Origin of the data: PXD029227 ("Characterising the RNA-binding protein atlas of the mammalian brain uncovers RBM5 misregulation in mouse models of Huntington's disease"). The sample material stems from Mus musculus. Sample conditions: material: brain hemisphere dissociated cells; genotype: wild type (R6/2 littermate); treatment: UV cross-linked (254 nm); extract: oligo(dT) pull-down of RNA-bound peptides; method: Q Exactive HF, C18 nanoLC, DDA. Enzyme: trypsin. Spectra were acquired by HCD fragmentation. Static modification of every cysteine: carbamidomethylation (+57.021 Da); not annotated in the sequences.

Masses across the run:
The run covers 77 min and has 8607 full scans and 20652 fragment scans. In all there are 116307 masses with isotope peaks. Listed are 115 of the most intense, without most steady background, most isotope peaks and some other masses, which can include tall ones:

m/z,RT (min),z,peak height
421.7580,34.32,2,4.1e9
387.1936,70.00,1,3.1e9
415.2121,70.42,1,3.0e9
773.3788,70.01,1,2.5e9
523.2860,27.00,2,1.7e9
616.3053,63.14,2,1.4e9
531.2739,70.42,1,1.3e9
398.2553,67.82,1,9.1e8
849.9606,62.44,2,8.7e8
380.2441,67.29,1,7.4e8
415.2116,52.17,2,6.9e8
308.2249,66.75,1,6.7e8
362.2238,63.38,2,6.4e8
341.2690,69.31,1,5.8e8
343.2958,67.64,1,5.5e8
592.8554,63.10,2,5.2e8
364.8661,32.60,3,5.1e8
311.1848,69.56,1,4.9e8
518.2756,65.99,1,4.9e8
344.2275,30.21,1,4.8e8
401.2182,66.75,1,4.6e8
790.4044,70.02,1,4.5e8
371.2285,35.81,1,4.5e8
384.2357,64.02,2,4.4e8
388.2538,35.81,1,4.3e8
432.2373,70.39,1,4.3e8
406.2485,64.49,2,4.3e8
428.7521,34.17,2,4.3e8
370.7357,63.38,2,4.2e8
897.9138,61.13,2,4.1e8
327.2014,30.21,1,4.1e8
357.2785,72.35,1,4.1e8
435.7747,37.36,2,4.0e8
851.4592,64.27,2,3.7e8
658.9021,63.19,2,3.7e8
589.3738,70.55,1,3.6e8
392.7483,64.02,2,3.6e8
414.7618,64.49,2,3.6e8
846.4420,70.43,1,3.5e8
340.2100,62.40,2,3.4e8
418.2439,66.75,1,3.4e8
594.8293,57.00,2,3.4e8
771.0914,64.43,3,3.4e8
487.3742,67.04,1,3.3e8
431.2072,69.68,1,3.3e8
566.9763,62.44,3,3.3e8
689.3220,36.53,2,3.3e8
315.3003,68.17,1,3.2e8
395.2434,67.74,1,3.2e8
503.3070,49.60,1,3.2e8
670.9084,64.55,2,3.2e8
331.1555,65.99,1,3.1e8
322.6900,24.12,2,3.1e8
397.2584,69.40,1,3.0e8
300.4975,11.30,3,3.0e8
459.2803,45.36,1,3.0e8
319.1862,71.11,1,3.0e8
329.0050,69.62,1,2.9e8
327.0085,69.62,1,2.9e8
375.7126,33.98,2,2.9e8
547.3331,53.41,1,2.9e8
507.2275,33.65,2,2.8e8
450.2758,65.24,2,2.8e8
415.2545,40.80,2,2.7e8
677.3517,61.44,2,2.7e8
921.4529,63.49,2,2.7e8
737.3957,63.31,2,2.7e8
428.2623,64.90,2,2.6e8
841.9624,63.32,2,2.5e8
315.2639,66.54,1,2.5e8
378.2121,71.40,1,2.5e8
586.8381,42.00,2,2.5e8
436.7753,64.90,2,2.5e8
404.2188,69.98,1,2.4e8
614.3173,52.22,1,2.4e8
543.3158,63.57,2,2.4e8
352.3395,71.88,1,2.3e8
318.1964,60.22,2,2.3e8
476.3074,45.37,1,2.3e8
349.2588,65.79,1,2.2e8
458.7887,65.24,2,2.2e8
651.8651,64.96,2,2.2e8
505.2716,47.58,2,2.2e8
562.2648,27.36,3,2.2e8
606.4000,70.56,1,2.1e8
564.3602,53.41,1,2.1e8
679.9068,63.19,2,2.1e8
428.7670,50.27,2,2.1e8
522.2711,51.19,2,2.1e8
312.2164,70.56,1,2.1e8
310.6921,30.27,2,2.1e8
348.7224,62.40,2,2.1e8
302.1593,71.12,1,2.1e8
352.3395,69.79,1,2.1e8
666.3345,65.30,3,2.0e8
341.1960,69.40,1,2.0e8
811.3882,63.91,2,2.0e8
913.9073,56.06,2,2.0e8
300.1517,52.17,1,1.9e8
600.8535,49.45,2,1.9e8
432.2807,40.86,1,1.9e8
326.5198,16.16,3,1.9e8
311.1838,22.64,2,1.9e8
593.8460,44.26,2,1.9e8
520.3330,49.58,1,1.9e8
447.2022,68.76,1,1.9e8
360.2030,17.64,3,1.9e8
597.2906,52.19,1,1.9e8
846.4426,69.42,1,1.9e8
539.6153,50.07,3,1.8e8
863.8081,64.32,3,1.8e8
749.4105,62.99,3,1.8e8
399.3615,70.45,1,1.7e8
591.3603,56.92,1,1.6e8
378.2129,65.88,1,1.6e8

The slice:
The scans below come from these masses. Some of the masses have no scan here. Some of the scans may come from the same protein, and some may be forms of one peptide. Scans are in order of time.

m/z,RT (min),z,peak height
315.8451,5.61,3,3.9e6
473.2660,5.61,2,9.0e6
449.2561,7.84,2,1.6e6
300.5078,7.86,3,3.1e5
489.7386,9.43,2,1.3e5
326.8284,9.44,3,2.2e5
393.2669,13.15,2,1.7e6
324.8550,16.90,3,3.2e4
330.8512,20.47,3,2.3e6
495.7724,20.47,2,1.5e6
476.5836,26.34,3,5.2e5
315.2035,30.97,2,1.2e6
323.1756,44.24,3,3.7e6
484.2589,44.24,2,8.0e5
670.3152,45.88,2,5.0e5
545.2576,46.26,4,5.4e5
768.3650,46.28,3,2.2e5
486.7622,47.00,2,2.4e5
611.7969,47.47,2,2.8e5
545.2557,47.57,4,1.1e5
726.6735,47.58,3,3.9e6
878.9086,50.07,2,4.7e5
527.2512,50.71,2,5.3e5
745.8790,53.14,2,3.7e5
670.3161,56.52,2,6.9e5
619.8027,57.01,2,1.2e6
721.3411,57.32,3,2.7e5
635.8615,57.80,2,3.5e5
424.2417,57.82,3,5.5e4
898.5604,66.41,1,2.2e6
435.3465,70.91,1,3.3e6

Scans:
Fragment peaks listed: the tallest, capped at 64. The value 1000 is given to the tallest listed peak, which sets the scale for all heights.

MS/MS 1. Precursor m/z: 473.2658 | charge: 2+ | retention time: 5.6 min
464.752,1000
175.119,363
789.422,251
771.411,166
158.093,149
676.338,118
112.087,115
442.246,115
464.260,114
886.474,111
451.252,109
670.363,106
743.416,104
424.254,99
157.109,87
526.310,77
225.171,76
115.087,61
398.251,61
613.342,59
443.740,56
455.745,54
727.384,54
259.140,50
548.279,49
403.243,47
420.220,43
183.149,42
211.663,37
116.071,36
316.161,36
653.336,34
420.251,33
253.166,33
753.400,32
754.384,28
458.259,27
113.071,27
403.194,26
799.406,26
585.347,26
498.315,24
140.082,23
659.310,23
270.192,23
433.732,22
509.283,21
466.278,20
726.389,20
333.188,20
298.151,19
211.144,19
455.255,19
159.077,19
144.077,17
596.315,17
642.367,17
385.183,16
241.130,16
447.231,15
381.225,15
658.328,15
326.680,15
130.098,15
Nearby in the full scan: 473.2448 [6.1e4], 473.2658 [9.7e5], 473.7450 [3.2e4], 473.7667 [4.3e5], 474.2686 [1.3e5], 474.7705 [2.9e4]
Fragment assignments:
y1	175.119
y3	333.188
y4	420.220
y5	548.279
y6	676.338
y7	789.422
b2	270.192
b3	398.251
b4	526.310
b5	613.342
b6	670.363
b7	771.411
y1-H2O	157.109
y1-NH3	158.093
y2-NH3	259.140
y3-NH3	316.161
y4-NH3	403.194
y6-H2O	658.328
y6-NH3	659.310
b2-NH3	253.166
b3-NH3	381.225
b4-NH3	509.283
b5-NH3	596.315
b6-NH3	653.336
b6-H2O 2+	326.680
b7-H2O	753.400
b7-NH3	754.384
a4	498.315
a5	585.347
a6	642.367
a7	743.416
prec-H2O 2+	464.260
prec-NH3 2+	464.752
int(GT)	159.077
imm. R-NH3	112.087
Possible peptides:
#1 RLQQSGTR (0.99)

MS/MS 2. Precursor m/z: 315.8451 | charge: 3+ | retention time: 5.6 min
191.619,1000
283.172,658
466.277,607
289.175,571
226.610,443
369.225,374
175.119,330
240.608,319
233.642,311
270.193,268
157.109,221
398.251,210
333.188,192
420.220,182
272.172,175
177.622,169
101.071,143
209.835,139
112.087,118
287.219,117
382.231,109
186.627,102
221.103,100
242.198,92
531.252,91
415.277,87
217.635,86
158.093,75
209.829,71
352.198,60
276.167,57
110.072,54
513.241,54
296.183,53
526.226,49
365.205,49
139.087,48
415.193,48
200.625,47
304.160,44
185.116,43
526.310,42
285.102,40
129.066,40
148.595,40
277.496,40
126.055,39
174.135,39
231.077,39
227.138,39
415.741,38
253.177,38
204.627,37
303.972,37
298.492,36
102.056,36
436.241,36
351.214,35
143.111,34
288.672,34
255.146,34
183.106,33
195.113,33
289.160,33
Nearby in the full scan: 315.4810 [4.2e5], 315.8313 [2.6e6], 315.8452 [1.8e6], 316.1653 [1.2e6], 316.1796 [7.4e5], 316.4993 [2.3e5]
Same neutral mass as scan 1, in a different charge state and at about the same time. Recurring here: that scan's b2, b3, b4, y1, y3 and y4.
Fragment assignments:
y1	175.119
y2	276.167
y3	333.188
y4	420.220
b2	270.193
b3	398.251
b4	526.310
y1-H2O	157.109
y1-NH3	158.093
y5-NH3	531.252
b4-NH3 2+	255.146
a2	242.198
imm. Q	101.071
imm. R-NH3	112.087
Possible peptides:
#1 RLQQSGTR (0.99)

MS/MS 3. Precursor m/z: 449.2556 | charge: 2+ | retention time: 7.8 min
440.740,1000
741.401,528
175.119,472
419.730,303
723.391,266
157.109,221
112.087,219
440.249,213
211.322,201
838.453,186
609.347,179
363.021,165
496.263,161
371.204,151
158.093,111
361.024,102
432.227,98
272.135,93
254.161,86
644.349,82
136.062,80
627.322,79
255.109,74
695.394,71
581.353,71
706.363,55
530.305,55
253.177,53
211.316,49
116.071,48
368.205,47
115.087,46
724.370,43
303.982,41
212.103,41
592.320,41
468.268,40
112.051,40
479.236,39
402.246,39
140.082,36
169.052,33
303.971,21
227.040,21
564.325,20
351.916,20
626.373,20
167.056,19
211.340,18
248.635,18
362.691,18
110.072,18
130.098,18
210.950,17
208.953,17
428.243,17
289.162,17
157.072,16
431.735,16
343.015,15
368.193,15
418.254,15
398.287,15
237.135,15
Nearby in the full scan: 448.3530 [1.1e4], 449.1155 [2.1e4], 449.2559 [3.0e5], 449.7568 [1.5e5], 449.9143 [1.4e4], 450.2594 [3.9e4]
Fragment assignments:
y1	175.119
y2	289.162
y3	402.246
y4	530.305
y5	644.349
y6	741.401
y6 2+	371.204
b2	254.161
b3	368.205
b4	496.263
b4 2+	248.635
b5	609.347
b6	723.391
y1-H2O	157.109
y1-NH3	158.093
y2-NH3	272.135
y5-NH3	627.322
y6-NH3	724.370
y6-NH3 2+	362.691
b2-NH3	237.135
b4-NH3	479.236
b5-NH3	592.320
b6-NH3	706.363
a4	468.268
a5	581.353
a6	695.394
prec-H2O 2+	440.249
prec-NH3 2+	440.740
int(PN)	212.103
imm. R-NH3	112.087
Possible peptides:
#1 RPNQLNR (0.99)

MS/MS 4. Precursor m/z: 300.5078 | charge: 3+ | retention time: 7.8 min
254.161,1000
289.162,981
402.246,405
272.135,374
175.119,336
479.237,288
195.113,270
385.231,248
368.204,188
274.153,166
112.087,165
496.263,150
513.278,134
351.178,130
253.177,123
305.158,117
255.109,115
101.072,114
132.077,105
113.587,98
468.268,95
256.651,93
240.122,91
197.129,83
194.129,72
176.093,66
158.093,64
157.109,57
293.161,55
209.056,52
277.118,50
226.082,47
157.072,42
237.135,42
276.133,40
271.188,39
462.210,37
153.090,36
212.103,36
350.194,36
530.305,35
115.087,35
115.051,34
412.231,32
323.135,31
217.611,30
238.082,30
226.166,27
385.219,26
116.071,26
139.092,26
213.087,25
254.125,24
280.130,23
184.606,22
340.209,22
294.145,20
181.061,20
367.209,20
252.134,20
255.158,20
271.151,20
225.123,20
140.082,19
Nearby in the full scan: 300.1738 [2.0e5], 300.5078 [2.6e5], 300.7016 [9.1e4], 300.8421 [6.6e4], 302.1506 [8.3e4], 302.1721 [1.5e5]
Fragment assignments:
y1	175.119
y2	289.162
y3	402.246
y4	530.305
b2	254.161
b3	368.204
b3 2+	184.606
b4	496.263
y1-H2O	157.109
y1-NH3	158.093
y2-H2O	271.151
y2-NH3	272.135
y3-NH3	385.219
y4-NH3	513.278
b2-NH3	237.135
b3-H2O	350.194
b3-NH3	351.178
b3-NH3 2+	176.093
b4-NH3	479.237
b4-NH3 2+	240.122
a2	226.166
a3	340.209
a4	468.268
int(PN)	212.103
imm. Q	101.072
imm. R-NH3	112.087
Possible peptides:
#1 RPNQLNR as its M+2 isotope (0.98)

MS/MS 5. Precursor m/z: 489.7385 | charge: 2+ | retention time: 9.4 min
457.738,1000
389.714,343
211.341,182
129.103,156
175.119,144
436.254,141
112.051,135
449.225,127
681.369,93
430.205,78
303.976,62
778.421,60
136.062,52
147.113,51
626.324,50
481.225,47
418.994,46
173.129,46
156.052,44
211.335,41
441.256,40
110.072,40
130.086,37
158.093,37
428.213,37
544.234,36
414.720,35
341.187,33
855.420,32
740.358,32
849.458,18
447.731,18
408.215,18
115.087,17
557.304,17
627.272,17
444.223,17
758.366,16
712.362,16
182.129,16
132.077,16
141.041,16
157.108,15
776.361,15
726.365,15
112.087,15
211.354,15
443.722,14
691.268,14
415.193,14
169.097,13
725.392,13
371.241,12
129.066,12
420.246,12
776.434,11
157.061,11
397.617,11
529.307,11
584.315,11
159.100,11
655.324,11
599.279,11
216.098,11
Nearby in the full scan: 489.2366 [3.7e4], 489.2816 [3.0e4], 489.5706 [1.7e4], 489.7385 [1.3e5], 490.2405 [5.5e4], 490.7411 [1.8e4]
Fragment assignments:
y1	175.119
b3	415.193
b4	544.234
b5	691.268
y1-H2O	157.108
y1-NH3	158.093
y3-CH4SO	371.241
y6-CH4SO	758.366
b5-CH4SO	627.272
b6-CH4SO	740.358
prec-CH4SO 2+	457.738
prec-NH3 2+	481.225
imm. R-NH3	112.087
Possible peptides:
#1 REEEM(ox)IR (0.90)

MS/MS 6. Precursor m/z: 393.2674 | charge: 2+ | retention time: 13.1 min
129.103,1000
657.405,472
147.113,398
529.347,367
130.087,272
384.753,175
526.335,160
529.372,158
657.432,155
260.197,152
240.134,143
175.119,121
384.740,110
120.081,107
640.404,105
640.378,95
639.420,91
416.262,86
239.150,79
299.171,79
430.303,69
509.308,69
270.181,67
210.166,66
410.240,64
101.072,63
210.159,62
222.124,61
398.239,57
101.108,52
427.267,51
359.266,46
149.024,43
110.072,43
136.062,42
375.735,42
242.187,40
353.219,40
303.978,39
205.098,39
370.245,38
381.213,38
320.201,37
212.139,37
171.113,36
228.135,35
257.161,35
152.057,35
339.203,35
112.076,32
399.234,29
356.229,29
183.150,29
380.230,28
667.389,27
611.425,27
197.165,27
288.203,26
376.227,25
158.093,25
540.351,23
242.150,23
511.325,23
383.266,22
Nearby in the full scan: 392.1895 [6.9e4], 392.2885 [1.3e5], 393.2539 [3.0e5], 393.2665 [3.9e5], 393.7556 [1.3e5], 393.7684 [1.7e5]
Fragment assignments:
y1	147.113
y2	260.197
y3	359.266
y4	430.303
y5	529.372
y6	657.432
b2	257.161
b3	356.229
b4	427.267
b5	526.335
b6	639.420
y1-H2O	129.103
y1-NH3	130.087
y2-H2O	242.187
y6-NH3	640.404
b2-H2O	239.150
b2-NH3	240.134
b3-NH3	339.203
b4-NH3	410.240
b5-NH3	509.308
a1	101.108
a6	611.425
prec-NH3 2+	384.753
int(VAV)	270.181
int(QVA)	299.171
int(VAVL)	383.266
int(QVAV)	398.239
imm. Q	101.072
Possible peptides:
#1 KQVAVLK (0.99)

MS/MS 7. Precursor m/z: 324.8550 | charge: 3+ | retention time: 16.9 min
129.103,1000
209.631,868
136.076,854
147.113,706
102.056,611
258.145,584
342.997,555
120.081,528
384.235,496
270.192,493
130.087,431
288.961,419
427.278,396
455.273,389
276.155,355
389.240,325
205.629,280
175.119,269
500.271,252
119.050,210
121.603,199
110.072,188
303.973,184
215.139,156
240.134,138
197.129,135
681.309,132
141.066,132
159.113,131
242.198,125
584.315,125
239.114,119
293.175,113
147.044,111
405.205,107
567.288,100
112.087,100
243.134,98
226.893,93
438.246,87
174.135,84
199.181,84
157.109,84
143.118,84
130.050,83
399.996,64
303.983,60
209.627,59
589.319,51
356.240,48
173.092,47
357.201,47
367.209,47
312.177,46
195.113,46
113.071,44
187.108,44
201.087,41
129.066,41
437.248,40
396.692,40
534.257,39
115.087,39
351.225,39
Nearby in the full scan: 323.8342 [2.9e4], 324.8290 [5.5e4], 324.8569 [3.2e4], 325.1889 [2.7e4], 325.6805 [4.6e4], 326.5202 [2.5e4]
Fragment assignments:
y1	147.113
y2	276.155
y3	389.240
y5	589.319
b2	270.192
b3	384.235
b4	455.273
b5	584.315
y1-H2O	129.103
y1-NH3	130.087
y2-H2O	258.145
y4-H2O	500.271
b3-NH3	367.209
b4-NH3	438.246
b5-NH3	567.288
a2	242.198
a3	356.240
a4	427.278
imm. E	102.056
imm. R-NH3	112.087
Possible peptides:
#1 RINAEIEK (0.99)

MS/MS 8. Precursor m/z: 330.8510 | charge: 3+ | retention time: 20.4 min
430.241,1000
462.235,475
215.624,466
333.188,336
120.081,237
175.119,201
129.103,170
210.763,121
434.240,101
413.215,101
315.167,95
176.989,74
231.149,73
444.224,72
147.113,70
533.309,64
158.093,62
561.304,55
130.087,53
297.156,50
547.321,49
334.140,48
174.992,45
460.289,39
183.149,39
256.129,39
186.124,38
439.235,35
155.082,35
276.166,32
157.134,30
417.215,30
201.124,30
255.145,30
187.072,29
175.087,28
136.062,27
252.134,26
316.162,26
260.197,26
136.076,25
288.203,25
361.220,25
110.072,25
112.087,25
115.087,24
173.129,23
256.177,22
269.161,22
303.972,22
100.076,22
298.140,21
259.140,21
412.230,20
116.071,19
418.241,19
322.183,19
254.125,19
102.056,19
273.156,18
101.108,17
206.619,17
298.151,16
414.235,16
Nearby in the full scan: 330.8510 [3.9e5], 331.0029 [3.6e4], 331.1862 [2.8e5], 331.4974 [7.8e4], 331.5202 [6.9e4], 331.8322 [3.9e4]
Fragment assignments:
y1	175.119
y2	276.166
y3	333.188
y4	430.241
y4 2+	215.624
b2	186.124
b3	315.167
b4	462.235
b5	561.304
y1-NH3	158.093
y2-NH3	259.140
y3-NH3	316.162
y4-H2O	412.230
y4-NH3	413.215
y4-H2O 2+	206.619
b3-H2O	297.156
b3-NH3	298.140
b4-H2O	444.224
a1	101.108
a4	434.240
a5	533.309
int(PG)	155.082
int(GE)	187.072
int(PGT)	256.129
int(GEF)	334.140
imm. E	102.056
imm. R-NH3	112.087
imm. F	120.081
Possible peptides:
#1 KGEFVPGTR (0.99)

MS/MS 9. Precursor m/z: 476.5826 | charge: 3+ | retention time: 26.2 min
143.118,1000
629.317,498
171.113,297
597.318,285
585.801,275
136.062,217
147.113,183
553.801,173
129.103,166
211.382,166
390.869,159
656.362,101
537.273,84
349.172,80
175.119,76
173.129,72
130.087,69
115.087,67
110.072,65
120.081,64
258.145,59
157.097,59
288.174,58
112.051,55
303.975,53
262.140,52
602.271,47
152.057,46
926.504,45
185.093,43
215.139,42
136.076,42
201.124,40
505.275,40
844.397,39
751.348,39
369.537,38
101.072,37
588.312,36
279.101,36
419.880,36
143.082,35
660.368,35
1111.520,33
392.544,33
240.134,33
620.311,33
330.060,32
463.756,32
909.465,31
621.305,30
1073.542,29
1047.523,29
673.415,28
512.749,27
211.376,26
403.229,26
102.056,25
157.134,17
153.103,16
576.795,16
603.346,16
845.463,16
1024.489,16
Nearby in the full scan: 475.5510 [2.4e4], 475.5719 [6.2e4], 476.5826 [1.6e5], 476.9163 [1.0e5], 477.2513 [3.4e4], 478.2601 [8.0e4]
Fragment assignments:
y1	147.113
y2	262.140
y3	349.172
y6	656.362
y8	926.504
y8 2+	463.756
y9	1073.542
y9 2+	537.273
y10 2+	585.801
y10 3+	390.869
y11 2+	629.317
y11 3+	419.880
b2	171.113
b3	258.145
y1-H2O	129.103
y1-NH3	130.087
y9-CH4SO 2+	505.275
y10-CH4SO 2+	553.801
y10-H2O 2+	576.795
y11-CH4SO 2+	597.318
y11-H2O 2+	620.311
b2-H2O	153.103
b3-H2O	240.134
a2	143.118
int(SP-CO)	157.097
int(IS-CO)	173.129
int(SP)	185.093
int(IS)	201.124
Possible peptides:
#1 GISPM(ox)NRPPLSDK (0.99)

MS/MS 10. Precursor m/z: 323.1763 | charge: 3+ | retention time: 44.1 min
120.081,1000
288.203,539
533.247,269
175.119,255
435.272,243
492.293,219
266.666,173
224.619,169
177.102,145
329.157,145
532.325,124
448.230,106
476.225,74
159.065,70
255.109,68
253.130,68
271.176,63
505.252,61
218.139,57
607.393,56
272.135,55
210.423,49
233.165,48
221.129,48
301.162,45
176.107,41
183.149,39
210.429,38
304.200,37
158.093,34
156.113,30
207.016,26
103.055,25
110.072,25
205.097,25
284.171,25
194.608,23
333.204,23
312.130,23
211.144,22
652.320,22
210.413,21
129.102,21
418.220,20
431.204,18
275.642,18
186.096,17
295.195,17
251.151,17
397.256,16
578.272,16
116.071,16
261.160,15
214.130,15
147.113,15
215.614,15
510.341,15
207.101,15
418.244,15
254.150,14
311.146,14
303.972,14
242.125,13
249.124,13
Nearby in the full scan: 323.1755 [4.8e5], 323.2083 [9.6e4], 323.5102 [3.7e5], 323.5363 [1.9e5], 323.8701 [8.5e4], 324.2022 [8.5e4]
Fragment assignments:
y1	175.119
y2	288.203
y3	435.272
y3 2+	218.139
y4	492.293
b2	272.135
b3	329.157
b4	476.225
b5	533.247
y1-NH3	158.093
y2-NH3	271.176
y3-NH3	418.244
b2-NH3	255.109
b3-H2O	311.146
b3-NH3	312.130
a3	301.162
a4	448.230
a5	505.252
int(GF-CO)	177.102
int(GF)	205.097
int(RG)	214.130
int(FI-CO)	233.165
int(FI)	261.160
int(RGFG)	418.220
imm. F	120.081
Possible peptides:
#1 DRGFGFIR (0.99)

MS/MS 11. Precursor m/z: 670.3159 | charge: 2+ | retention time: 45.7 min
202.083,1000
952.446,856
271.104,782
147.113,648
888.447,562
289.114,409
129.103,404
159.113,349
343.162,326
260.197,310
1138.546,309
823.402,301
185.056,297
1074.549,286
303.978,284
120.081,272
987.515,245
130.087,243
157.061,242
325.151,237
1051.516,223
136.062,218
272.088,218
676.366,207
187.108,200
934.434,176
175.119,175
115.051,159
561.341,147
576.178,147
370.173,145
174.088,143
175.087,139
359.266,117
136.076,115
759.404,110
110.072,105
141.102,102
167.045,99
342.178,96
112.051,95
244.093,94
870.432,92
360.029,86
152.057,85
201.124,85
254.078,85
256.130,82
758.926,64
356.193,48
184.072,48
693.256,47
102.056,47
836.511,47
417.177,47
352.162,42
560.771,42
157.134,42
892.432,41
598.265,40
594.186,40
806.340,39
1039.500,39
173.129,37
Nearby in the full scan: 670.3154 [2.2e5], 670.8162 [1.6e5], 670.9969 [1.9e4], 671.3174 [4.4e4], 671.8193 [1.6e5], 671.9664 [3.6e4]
Fragment assignments:
y1	147.113
y2	260.197
y3	359.266
y4	561.341
y5	676.366
y6	823.402
y7	952.446
y8	1051.516
y9	1138.546
b2	202.083
b3	289.114
y1-H2O	129.103
y1-NH3	130.087
y6-CH4SO	759.404
y7-CH4SO	888.447
y7-H2O	934.434
y8-CH4SO	987.515
y9-CH4SO	1074.549
y9-H2O 2+	560.771
b2-H2O	184.072
b2-NH3	185.056
b3-H2O	271.104
b3-NH3	272.088
b4-H2O	370.173
a2	174.088
int(SV-CO)	159.113
int(SV)	187.108
int(DW(ox)V)	417.177
int(EM(ox)DW(ox))	594.186
imm. E	102.056
Possible peptides:
#1 SNSVEM(ox)DW(ox)VLK (0.90)

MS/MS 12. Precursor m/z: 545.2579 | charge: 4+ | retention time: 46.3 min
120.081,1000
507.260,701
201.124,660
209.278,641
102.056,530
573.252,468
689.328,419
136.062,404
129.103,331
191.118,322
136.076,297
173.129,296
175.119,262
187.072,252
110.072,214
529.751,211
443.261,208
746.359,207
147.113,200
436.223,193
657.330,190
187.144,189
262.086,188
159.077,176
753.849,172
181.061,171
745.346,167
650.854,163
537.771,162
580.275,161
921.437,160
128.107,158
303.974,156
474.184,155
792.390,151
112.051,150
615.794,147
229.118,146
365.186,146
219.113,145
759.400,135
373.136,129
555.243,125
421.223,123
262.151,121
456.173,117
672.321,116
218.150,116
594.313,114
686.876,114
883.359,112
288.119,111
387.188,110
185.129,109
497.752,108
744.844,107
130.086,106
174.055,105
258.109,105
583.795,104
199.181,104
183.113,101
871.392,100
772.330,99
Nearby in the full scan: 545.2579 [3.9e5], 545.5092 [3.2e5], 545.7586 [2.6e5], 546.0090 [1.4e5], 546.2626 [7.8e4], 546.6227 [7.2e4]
Fragment assignments:
y1	147.113
y2	218.150
y3	365.186
y4	436.223
y5	507.260
y8	792.390
y9	921.437
y10 2+	529.751
y11 2+	580.275
y12 2+	615.794
y13 2+	689.328
y14 2+	753.849
b2	201.124
b4	387.188
b6	573.252
b7	672.321
y1-H2O	129.103
y1-NH3	130.086
y5-CH4SO	443.261
y10-CH4SO 2+	497.752
y12-CH4SO 2+	583.795
y13-CH4SO 2+	657.330
y14-H2O 2+	744.844
b2-H2O	183.113
b6-H2O	555.243
a2	173.129
int(TG)	159.077
int(GE)	187.072
int(FA-CO)	191.118
int(FA)	219.113
int(VE)	229.118
int(GEA)	258.109
int(TGE)	288.119
int(GEAD)	373.136
imm. E	102.056
imm. H	110.072
imm. F	120.081
y14-H2O 2+ M+1	745.346
Possible peptides:
#1 VTGEADVEFATHEDAVAAM(ox)AK (0.80)
#2 VTGEADVEFATHEDAVAAMSK (0.20)
The fragments do not clearly separate these candidates.

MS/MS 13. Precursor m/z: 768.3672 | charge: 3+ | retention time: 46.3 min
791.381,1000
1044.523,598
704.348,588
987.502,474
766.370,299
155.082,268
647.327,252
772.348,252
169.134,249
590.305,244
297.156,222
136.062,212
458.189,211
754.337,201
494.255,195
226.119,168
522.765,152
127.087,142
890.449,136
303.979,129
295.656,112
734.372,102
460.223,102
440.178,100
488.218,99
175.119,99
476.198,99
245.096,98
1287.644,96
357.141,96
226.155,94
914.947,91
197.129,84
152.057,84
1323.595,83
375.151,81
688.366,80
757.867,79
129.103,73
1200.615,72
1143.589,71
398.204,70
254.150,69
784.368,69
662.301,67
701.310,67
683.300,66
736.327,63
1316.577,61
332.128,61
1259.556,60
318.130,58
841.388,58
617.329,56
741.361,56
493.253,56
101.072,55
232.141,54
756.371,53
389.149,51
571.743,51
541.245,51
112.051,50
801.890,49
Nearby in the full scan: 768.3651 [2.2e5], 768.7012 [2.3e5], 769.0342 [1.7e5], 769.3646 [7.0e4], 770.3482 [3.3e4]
Fragment assignments:
y1	175.119
y2	232.141
y5	493.253
y6	590.305
y6 2+	295.656
y7	647.327
y8	704.348
y9	791.381
y10	890.449
y11	987.502
y11 2+	494.255
y12	1044.523
y12 2+	522.765
y13	1143.589
y14	1200.615
y15	1287.644
y17 2+	766.370
y18 2+	801.890
b4	375.151
b5	476.198
b7	701.310
b8	772.348
b13	1259.556
b14	1316.577
y17-CH4SO 2+	734.372
b4-H2O	357.141
b5-H2O	458.189
b7-H2O	683.300
b8-H2O	754.337
int(GP-CO)	127.087
int(GP)	155.082
int(PV-CO)	169.134
int(PV)	197.129
int(PQ)	226.119
int(PM(ox))	245.096
int(VGP)	254.150
int(PQA)	297.156
int(SET)	318.130
int(PM(ox)S)	332.128
int(PM(ox)SG)	389.149
int(TPQA)	398.204
int(PM(ox)SGV)	488.218
int(PQAPM(ox))	541.245
imm. Q	101.072
Possible peptides:
#1 TGSETPQAPM(ox)SGVGPVSGGPGGFGR (0.99)

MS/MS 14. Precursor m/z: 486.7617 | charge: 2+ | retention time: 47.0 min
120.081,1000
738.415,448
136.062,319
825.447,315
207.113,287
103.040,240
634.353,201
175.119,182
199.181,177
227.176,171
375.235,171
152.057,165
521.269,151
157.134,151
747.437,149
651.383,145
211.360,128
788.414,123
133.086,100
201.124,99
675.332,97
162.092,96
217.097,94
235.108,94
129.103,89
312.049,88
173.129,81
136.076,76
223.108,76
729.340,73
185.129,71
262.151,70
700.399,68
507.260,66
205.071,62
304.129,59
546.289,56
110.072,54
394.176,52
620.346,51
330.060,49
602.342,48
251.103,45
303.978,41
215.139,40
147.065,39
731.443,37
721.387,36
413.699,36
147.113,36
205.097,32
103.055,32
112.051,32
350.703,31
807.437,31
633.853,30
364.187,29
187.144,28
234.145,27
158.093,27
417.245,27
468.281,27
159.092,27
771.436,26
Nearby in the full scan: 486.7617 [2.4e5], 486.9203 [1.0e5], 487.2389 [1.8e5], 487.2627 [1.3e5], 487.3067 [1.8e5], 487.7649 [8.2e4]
Fragment assignments:
y1	175.119
y2	262.151
y3	375.235
y5	651.383
y6	738.415
y7	825.447
b2	235.108
y1-NH3	158.093
y5-NH3	634.353
y6-NH3	721.387
y7-H2O	807.437
b2-H2O	217.097
b3-H2O	304.129
a2	207.113
int(LS-CO)	173.129
int(LL-CO)	199.181
int(LS)	201.124
int(SY-CO)	223.108
int(LL)	227.176
int(SY)	251.103
int(SYL)	364.187
imm. F	120.081
imm. Y	136.076
Possible peptides:
#1 FSSYLLSR (0.99)

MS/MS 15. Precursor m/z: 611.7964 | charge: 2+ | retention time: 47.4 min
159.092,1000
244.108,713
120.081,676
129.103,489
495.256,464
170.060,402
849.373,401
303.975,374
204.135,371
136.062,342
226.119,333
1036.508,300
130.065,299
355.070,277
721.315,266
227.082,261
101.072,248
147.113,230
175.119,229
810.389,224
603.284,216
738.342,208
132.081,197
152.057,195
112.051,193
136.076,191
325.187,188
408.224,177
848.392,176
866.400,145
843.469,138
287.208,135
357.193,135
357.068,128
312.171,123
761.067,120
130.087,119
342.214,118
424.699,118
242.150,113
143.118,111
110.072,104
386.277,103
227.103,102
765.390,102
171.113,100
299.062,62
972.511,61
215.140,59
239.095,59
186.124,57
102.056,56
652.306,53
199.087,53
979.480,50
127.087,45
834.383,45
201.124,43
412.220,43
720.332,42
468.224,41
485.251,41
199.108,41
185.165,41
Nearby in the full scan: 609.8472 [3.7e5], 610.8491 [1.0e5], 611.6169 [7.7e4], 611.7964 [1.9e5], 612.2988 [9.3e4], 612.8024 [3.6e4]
Fragment assignments:
y1	147.113
y2	204.135
y4	408.224
y5	495.256
y7	738.342
y8	866.400
y9	979.480
y10	1036.508
b2	244.108
b3	357.193
b4	485.251
y1-H2O	129.103
y1-NH3	130.087
y2-H2O	186.124
y7-H2O	720.332
y7-NH3	721.315
y8-H2O	848.392
y8-NH3	849.373
y8-H2O 2+	424.699
b4-NH3	468.224
prec-NH3 2+	603.284
int(GI-CO)	143.118
int(GI)	171.113
int(IQ)	242.150
imm. Q	101.072
imm. F	120.081
imm. W	159.092
Possible peptides:
#1 WGIQQN(deam)SGFGK (0.95)

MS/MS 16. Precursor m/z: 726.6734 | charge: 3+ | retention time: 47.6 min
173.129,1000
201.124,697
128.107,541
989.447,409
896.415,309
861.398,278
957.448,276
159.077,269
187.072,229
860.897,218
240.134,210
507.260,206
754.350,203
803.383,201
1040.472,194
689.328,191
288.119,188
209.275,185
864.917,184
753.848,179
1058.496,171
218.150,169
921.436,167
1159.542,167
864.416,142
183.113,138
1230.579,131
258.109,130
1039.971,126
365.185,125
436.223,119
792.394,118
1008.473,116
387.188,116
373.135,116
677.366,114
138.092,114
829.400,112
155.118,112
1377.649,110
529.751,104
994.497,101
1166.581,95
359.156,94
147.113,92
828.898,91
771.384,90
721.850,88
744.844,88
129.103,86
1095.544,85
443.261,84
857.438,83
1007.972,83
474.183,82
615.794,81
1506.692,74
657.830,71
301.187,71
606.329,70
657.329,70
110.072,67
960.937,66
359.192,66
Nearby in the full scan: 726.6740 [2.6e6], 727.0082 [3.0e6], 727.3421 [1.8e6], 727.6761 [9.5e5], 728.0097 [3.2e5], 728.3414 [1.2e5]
Fragment assignments:
y1	147.113
y2	218.150
y3	365.185
y4	436.223
y5	507.260
y6	606.329
y7	677.366
y8	792.394
y9	921.436
y10	1058.496
y10 2+	529.751
y11	1159.542
y12	1230.579
y12 2+	615.794
y13	1377.649
y13 2+	689.328
y14	1506.692
y14 2+	753.848
y15 2+	803.383
y16 2+	860.897
y17 2+	896.415
y18 2+	960.937
y19 2+	989.447
y20 2+	1039.971
b2	201.124
b4	387.188
y1-H2O	129.103
y3-CH4SO	301.187
y5-CH4SO	443.261
y9-CH4SO	857.438
y10-CH4SO	994.497
y11-CH4SO	1095.544
y12-CH4SO	1166.581
y13-CH4SO 2+	657.329
y14-CH4SO 2+	721.850
y14-H2O 2+	744.844
y15-CH4SO 2+	771.384
y16-CH4SO 2+	828.898
y17-CH4SO 2+	864.416
y19-CH4SO 2+	957.448
y20-CH4SO 2+	1007.972
b2-H2O	183.113
b3-H2O	240.134
a2	173.129
a4	359.192
int(TG)	159.077
int(GE)	187.072
int(GEA)	258.109
int(TGE)	288.119
int(TGEA)	359.156
int(GEAD)	373.135
imm. H	110.072
y13-CH4SO 2+ M+1	657.830
y14 2+ M+1	754.350
y16-CH4SO 2+ M+1	829.400
y16 2+ M+1	861.398
y17-CH4SO 2+ M+1	864.917
y20-CH4SO 2+ M+1	1008.473
y20 2+ M+1	1040.472
Possible peptides:
#1 VTGEADVEFATHEDAVAAM(ox)AK (0.85)
#2 VTGEADVEFATHEDAVAAMSK (0.15)
The fragments do not clearly separate these candidates.

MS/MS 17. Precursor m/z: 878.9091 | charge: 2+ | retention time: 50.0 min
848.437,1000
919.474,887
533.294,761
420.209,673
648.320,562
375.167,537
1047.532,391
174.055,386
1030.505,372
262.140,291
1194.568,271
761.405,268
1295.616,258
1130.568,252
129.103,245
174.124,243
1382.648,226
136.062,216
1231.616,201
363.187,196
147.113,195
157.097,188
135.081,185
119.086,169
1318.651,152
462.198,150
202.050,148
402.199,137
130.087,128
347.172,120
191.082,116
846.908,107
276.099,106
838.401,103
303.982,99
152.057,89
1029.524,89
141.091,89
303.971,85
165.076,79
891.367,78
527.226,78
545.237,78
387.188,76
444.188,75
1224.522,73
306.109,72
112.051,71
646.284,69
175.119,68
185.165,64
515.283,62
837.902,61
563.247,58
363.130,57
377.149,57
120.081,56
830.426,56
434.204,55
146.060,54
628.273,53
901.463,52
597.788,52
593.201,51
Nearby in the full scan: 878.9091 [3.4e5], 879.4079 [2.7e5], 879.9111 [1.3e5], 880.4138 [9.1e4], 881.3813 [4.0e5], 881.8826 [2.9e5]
Fragment assignments:
y1	147.113
y2	262.140
y3	363.187
y4	420.209
y5	533.294
y6	648.320
y7	761.405
y8	848.437
y9	919.474
y10	1047.532
y11	1194.568
y11 2+	597.788
y12	1295.616
y13	1382.648
b2	157.097
b3	375.167
b4	462.198
b5	563.247
b11	1224.522
y1-NH3	130.087
y4-H2O	402.199
y5-H2O	515.283
y8-H2O	830.426
y9-H2O	901.463
y10-H2O	1029.524
y10-NH3	1030.505
y11-CH4SO	1130.568
y12-CH4SO	1231.616
y13-CH4SO	1318.651
b4-H2O	444.188
b5-H2O	545.237
b6-CH4SO	646.284
b8-H2O	891.367
a2	129.103
a3	347.172
a4	434.204
prec-CH4SO 2+	846.908
int(GW(diox))	276.099
int(W(diox)S)	306.109
int(GW(diox)S)	363.130
int(TM(ox)Q)	377.149
int(ASLD)	387.188
Possible peptides:
#1 VGW(diox)STM(ox)QASLDLGTDK (0.90)

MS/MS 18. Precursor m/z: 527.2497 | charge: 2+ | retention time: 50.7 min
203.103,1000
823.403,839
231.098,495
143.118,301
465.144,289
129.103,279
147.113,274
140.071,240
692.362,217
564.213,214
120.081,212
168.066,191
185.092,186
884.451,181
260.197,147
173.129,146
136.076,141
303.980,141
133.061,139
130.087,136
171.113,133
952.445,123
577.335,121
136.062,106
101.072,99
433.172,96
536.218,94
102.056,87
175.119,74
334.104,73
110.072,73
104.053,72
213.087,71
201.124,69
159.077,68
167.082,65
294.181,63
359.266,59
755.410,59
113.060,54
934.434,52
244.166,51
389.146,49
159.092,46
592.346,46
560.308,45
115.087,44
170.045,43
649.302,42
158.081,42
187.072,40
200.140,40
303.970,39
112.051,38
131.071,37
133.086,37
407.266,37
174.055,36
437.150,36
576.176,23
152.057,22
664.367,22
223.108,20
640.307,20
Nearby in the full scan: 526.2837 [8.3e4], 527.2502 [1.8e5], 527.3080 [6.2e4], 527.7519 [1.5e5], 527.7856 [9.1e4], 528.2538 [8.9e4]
Fragment assignments:
y1	147.113
y2	260.197
y3	359.266
y4	577.335
y5	692.362
y6	823.403
y7	952.445
b2	231.098
y1-H2O	129.103
y1-NH3	130.087
y4-NH3	560.308
y7-H2O	934.434
b2-H2O	213.087
a2	203.103
int(DW(diox))	334.104
int(DW(diox)V)	433.172
int(MDW(diox))	465.144
int(MDW(diox)V)	564.213
imm. E	102.056
imm. M	104.053
imm. W	159.092
Possible peptides:
#1 TEMDW(diox)VLK (0.90)

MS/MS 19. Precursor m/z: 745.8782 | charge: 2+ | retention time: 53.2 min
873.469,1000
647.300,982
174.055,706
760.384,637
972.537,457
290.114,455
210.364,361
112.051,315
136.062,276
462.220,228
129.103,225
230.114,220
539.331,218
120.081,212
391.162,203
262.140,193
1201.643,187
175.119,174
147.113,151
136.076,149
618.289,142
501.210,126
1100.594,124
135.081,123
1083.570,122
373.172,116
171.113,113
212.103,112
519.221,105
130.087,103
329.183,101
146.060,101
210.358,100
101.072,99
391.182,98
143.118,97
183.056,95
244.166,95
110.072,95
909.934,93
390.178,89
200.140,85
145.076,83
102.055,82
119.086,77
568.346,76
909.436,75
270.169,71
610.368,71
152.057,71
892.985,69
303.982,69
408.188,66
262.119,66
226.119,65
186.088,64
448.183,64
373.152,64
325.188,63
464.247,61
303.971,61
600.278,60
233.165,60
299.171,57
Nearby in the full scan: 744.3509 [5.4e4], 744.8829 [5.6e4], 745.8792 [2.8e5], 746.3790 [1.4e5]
Fragment assignments:
y1	147.113
y2	262.140
y3	391.182
y4	462.220
y6	647.300
y7	760.384
y8	873.469
y9	972.537
y11	1201.643
b2	290.114
b3	391.162
b4	519.221
b5	618.289
y1-H2O	129.103
y1-NH3	130.087
y3-H2O	373.172
y10-NH3	1083.570
b3-H2O	373.152
b4-H2O	501.210
b5-H2O	600.278
a2	262.119
int(LG-CO)	143.118
int(LG)	171.113
int(GQ)	186.088
int(TQ-H2O)	212.103
int(TQ)	230.114
int(LGQ)	299.171
int(TQV)	329.183
int(W(diox)TQ)	448.183
imm. Q	101.072
imm. E	102.055
Possible peptides:
#1 AW(diox)TQVLLGQAEDK (0.90)

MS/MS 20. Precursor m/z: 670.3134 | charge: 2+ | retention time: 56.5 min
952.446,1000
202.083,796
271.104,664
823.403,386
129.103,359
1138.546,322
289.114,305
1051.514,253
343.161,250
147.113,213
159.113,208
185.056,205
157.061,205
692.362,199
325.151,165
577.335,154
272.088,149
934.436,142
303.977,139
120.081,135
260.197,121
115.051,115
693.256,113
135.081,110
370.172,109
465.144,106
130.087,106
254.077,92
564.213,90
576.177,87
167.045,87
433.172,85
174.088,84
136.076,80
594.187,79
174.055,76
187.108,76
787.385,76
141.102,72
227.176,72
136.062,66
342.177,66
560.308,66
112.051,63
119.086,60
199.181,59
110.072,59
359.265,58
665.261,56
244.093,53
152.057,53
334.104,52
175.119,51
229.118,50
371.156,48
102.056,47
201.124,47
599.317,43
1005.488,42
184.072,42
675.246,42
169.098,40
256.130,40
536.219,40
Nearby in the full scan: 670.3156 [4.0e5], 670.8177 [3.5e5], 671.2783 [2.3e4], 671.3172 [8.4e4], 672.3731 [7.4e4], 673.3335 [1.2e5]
The same precursor as scan 11, but 11 min later. A modification may sit on another residue here, which would move the fragments between the two sites. Shared peaks include that scan's b3, y1, y2, y3, y6, y7, y8 and y9.
Fragment assignments:
y1	147.113
y2	260.197
y3	359.265
y4	577.335
y5	692.362
y6	823.403
y7	952.446
y8	1051.514
y9	1138.546
b2	202.083
b3	289.114
y1-H2O	129.103
y1-NH3	130.087
y4-NH3	560.308
y7-H2O	934.436
b2-H2O	184.072
b2-NH3	185.056
b3-H2O	271.104
b3-NH3	272.088
b4-H2O	370.172
b4-NH3	371.156
a2	174.088
int(SV-CO)	159.113
int(SV-H2O)	169.098
int(SV)	187.108
int(VE-CO)	201.124
int(VE)	229.118
int(DW(diox))	334.104
int(DW(diox)V)	433.172
int(MDW(diox))	465.144
int(MDW(diox)V)	564.213
int(EMDW(diox))	594.187
imm. E	102.056
Possible peptides:
#1 SNSVEMDW(diox)VLK (0.90)

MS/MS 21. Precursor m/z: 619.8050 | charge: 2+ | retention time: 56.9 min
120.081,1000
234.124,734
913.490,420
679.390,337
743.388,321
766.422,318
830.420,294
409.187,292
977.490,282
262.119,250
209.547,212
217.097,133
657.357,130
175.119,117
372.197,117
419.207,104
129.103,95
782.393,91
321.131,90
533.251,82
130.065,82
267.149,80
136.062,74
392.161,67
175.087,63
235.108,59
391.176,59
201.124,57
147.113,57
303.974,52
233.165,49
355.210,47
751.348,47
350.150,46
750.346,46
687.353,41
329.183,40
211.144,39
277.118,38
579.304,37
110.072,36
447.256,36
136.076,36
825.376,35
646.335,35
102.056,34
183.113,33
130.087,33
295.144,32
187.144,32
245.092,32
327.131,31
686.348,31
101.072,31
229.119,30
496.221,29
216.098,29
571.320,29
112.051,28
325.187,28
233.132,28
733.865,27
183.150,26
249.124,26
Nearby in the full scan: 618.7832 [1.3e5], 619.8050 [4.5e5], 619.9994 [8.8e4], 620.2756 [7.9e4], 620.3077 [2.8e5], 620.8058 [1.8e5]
Fragment assignments:
y1	175.119
y3	419.207
y4	533.251
y5	646.335
y6	743.388
y6 2+	372.197
y7	830.420
y8	977.490
b2	262.119
b3	409.187
b4	496.221
y3-CH4SO	355.210
y6-CH4SO	679.390
y7-CH4SO	766.422
y8-CH4SO	913.490
b2-NH3	245.092
b3-H2O	391.176
b3-NH3	392.161
a2	234.124
int(PL-CO)	183.150
int(PL)	211.144
int(FS-H2O)	217.097
int(FS)	235.108
int(FF-CO)	267.149
int(FF)	295.144
int(PLN)	325.187
imm. F	120.081
Possible peptides:
#1 NFFSPLNPM(ox)R (0.90)
#2 NFFSPLNP(ox)MR (0.05)
The doubt is over which residue is modified.

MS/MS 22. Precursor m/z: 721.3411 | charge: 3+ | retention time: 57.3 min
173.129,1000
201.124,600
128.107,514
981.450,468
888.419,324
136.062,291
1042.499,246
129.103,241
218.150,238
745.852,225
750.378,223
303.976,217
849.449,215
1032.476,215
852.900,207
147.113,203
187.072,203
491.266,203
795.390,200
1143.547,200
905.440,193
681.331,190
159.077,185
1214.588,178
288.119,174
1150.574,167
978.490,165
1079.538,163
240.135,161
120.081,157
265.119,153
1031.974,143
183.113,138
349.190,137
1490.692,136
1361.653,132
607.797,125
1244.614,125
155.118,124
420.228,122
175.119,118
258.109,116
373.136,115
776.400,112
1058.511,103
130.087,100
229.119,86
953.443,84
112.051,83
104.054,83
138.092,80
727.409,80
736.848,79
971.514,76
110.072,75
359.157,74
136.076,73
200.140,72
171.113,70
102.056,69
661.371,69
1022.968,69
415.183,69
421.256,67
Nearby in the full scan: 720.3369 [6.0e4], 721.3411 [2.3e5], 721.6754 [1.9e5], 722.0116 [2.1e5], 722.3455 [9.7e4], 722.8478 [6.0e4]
Against scan 16, this peptide measures about 16.00 Da lighter. Recurring here: scan 16's b2, y1 and y2. Moved by the same mass: that scan's y3 to 349.190, y4 to 420.228, y5 to 491.266, y7 to 661.371, y8 to 776.400.
Fragment assignments:
y1	147.113
y2	218.150
y3	349.190
y4	420.228
y5	491.266
y7	661.371
y8	776.400
y9	905.440
y10	1042.499
y11	1143.547
y12	1214.588
y12 2+	607.797
y13	1361.653
y13 2+	681.331
y14	1490.692
y14 2+	745.852
y15 2+	795.390
y16 2+	852.900
y17 2+	888.419
y19 2+	981.450
y20 2+	1031.974
b2	201.124
y1-H2O	129.103
y1-NH3	130.087
y2-H2O	200.140
y14-H2O 2+	736.848
y20-H2O 2+	1022.968
b2-H2O	183.113
b3-H2O	240.135
a2	173.129
int(TG)	159.077
int(AV)	171.113
int(GE)	187.072
int(VE)	229.119
int(GEA)	258.109
int(TGE)	288.119
int(TGEA)	359.157
int(GEAD)	373.136
int(EADV)	415.183
imm. E	102.056
imm. M	104.054
imm. H	110.072
imm. F	120.081
y20 2+ M+1	1032.476
Possible peptides:
#1 VTGEADVEFATHEDAVAAMAK (0.99)

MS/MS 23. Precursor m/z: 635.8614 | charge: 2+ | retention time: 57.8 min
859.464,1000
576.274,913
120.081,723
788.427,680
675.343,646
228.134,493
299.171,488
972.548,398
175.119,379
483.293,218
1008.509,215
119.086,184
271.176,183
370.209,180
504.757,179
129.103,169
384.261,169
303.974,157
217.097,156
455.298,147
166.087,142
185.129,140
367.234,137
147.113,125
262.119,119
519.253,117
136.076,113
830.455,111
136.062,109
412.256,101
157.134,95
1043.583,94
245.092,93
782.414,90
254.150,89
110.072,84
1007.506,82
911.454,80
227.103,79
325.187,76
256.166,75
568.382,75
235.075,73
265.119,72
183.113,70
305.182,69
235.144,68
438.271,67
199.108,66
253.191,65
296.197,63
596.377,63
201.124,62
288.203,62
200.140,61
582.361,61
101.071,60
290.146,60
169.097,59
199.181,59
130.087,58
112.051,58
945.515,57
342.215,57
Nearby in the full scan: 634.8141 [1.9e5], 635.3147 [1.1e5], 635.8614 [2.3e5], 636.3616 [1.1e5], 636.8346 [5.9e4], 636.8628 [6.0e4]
Fragment assignments:
y1	175.119
y2	290.146
y4	519.253
y5	576.274
y6	675.343
y7	788.427
y8	859.464
y9	972.548
y10	1043.583
b3	228.134
b4	299.171
b5	412.256
b6	483.293
b7	596.377
a3	200.140
a4	271.176
a5	384.261
a6	455.298
a7	568.382
int(LA-CO)	157.134
int(LA)	185.129
int(ALA)	256.166
imm. Q	101.071
Possible peptides:
#1 GGLALALVGTQDR (0.99)

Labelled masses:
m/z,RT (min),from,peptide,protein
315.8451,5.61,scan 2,RLQQSGTR,Fyttd1
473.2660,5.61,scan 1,RLQQSGTR,Fyttd1
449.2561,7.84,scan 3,RPNQLNR,Fyttd1
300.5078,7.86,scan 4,RPNQLNR as its M+2 isotope,Fyttd1
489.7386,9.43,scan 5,REEEM(ox)IR,Pspc1
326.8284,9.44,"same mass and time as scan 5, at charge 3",REEEM(ox)IR,Pspc1
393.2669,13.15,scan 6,KQVAVLK,Fyttd1
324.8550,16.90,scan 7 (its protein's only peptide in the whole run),RINAEIEK,Gna11 (rests on one peptide)
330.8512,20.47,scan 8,KGEFVPGTR,Nova1
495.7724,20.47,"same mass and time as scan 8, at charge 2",KGEFVPGTR,Nova1
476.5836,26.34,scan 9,GISPM(ox)NRPPLSDK,Fyttd1
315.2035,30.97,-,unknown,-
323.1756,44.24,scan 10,DRGFGFIR,Pspc1
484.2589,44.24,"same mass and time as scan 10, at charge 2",DRGFGFIR,Pspc1
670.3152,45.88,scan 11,SNSVEM(ox)DW(ox)VLK,Hnrnph2
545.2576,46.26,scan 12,VTGEADVEFATHEDAVAAM(ox)AK (uncertain),"Hnrnph2, if the peptide is right"
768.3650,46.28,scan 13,TGSETPQAPM(ox)SGVGPVSGGPGGFGR,Pspc1
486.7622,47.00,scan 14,FSSYLLSR,Eri3
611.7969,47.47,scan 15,WGIQQN(deam)SGFGK,Fyttd1
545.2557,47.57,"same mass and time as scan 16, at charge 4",VTGEADVEFATHEDAVAAM(ox)AK,Hnrnph2
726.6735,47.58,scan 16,VTGEADVEFATHEDAVAAM(ox)AK,Hnrnph2
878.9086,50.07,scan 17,VGW(diox)STM(ox)QASLDLGTDK,Ddx1
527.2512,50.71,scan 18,TEMDW(diox)VLK,Hnrnpf
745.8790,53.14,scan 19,AW(diox)TQVLLGQAEDK,Dync1h1
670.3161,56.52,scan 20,SNSVEMDW(diox)VLK,Hnrnph2
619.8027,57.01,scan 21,NFFSPLNPM(ox)R (site uncertain),Hnrnph2
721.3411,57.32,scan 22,VTGEADVEFATHEDAVAAMAK,Hnrnph2
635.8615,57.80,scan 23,GGLALALVGTQDR,Agap2
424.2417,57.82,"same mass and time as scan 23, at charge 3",GGLALALVGTQDR,Agap2
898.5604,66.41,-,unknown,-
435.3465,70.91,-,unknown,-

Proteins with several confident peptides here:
- Scans 1, 2, 3, 4, 6, 9 and 15: 5 peptides of UAP56-interacting factor (Fyttd1, Q91Z49). These scans cover residues 56-63, 71-81, 115-127 and 151-164 of its 317 residues.
- Scans 5, 10 and 13: 3 peptides of Paraspeckle component 1 (Pspc1, Q8R326). These scans cover residues 115-122, 358-364 and 483-507 of its 523 residues.
- Scans 11, 16, 20, 21 and 22: 3 peptides of Heterogeneous nuclear ribonucleoprotein H2 (Hnrnph2, P70333). These scans cover residues 88-98, 307-316 and 327-347 of its 449 residues. Scan 12 may belong here too.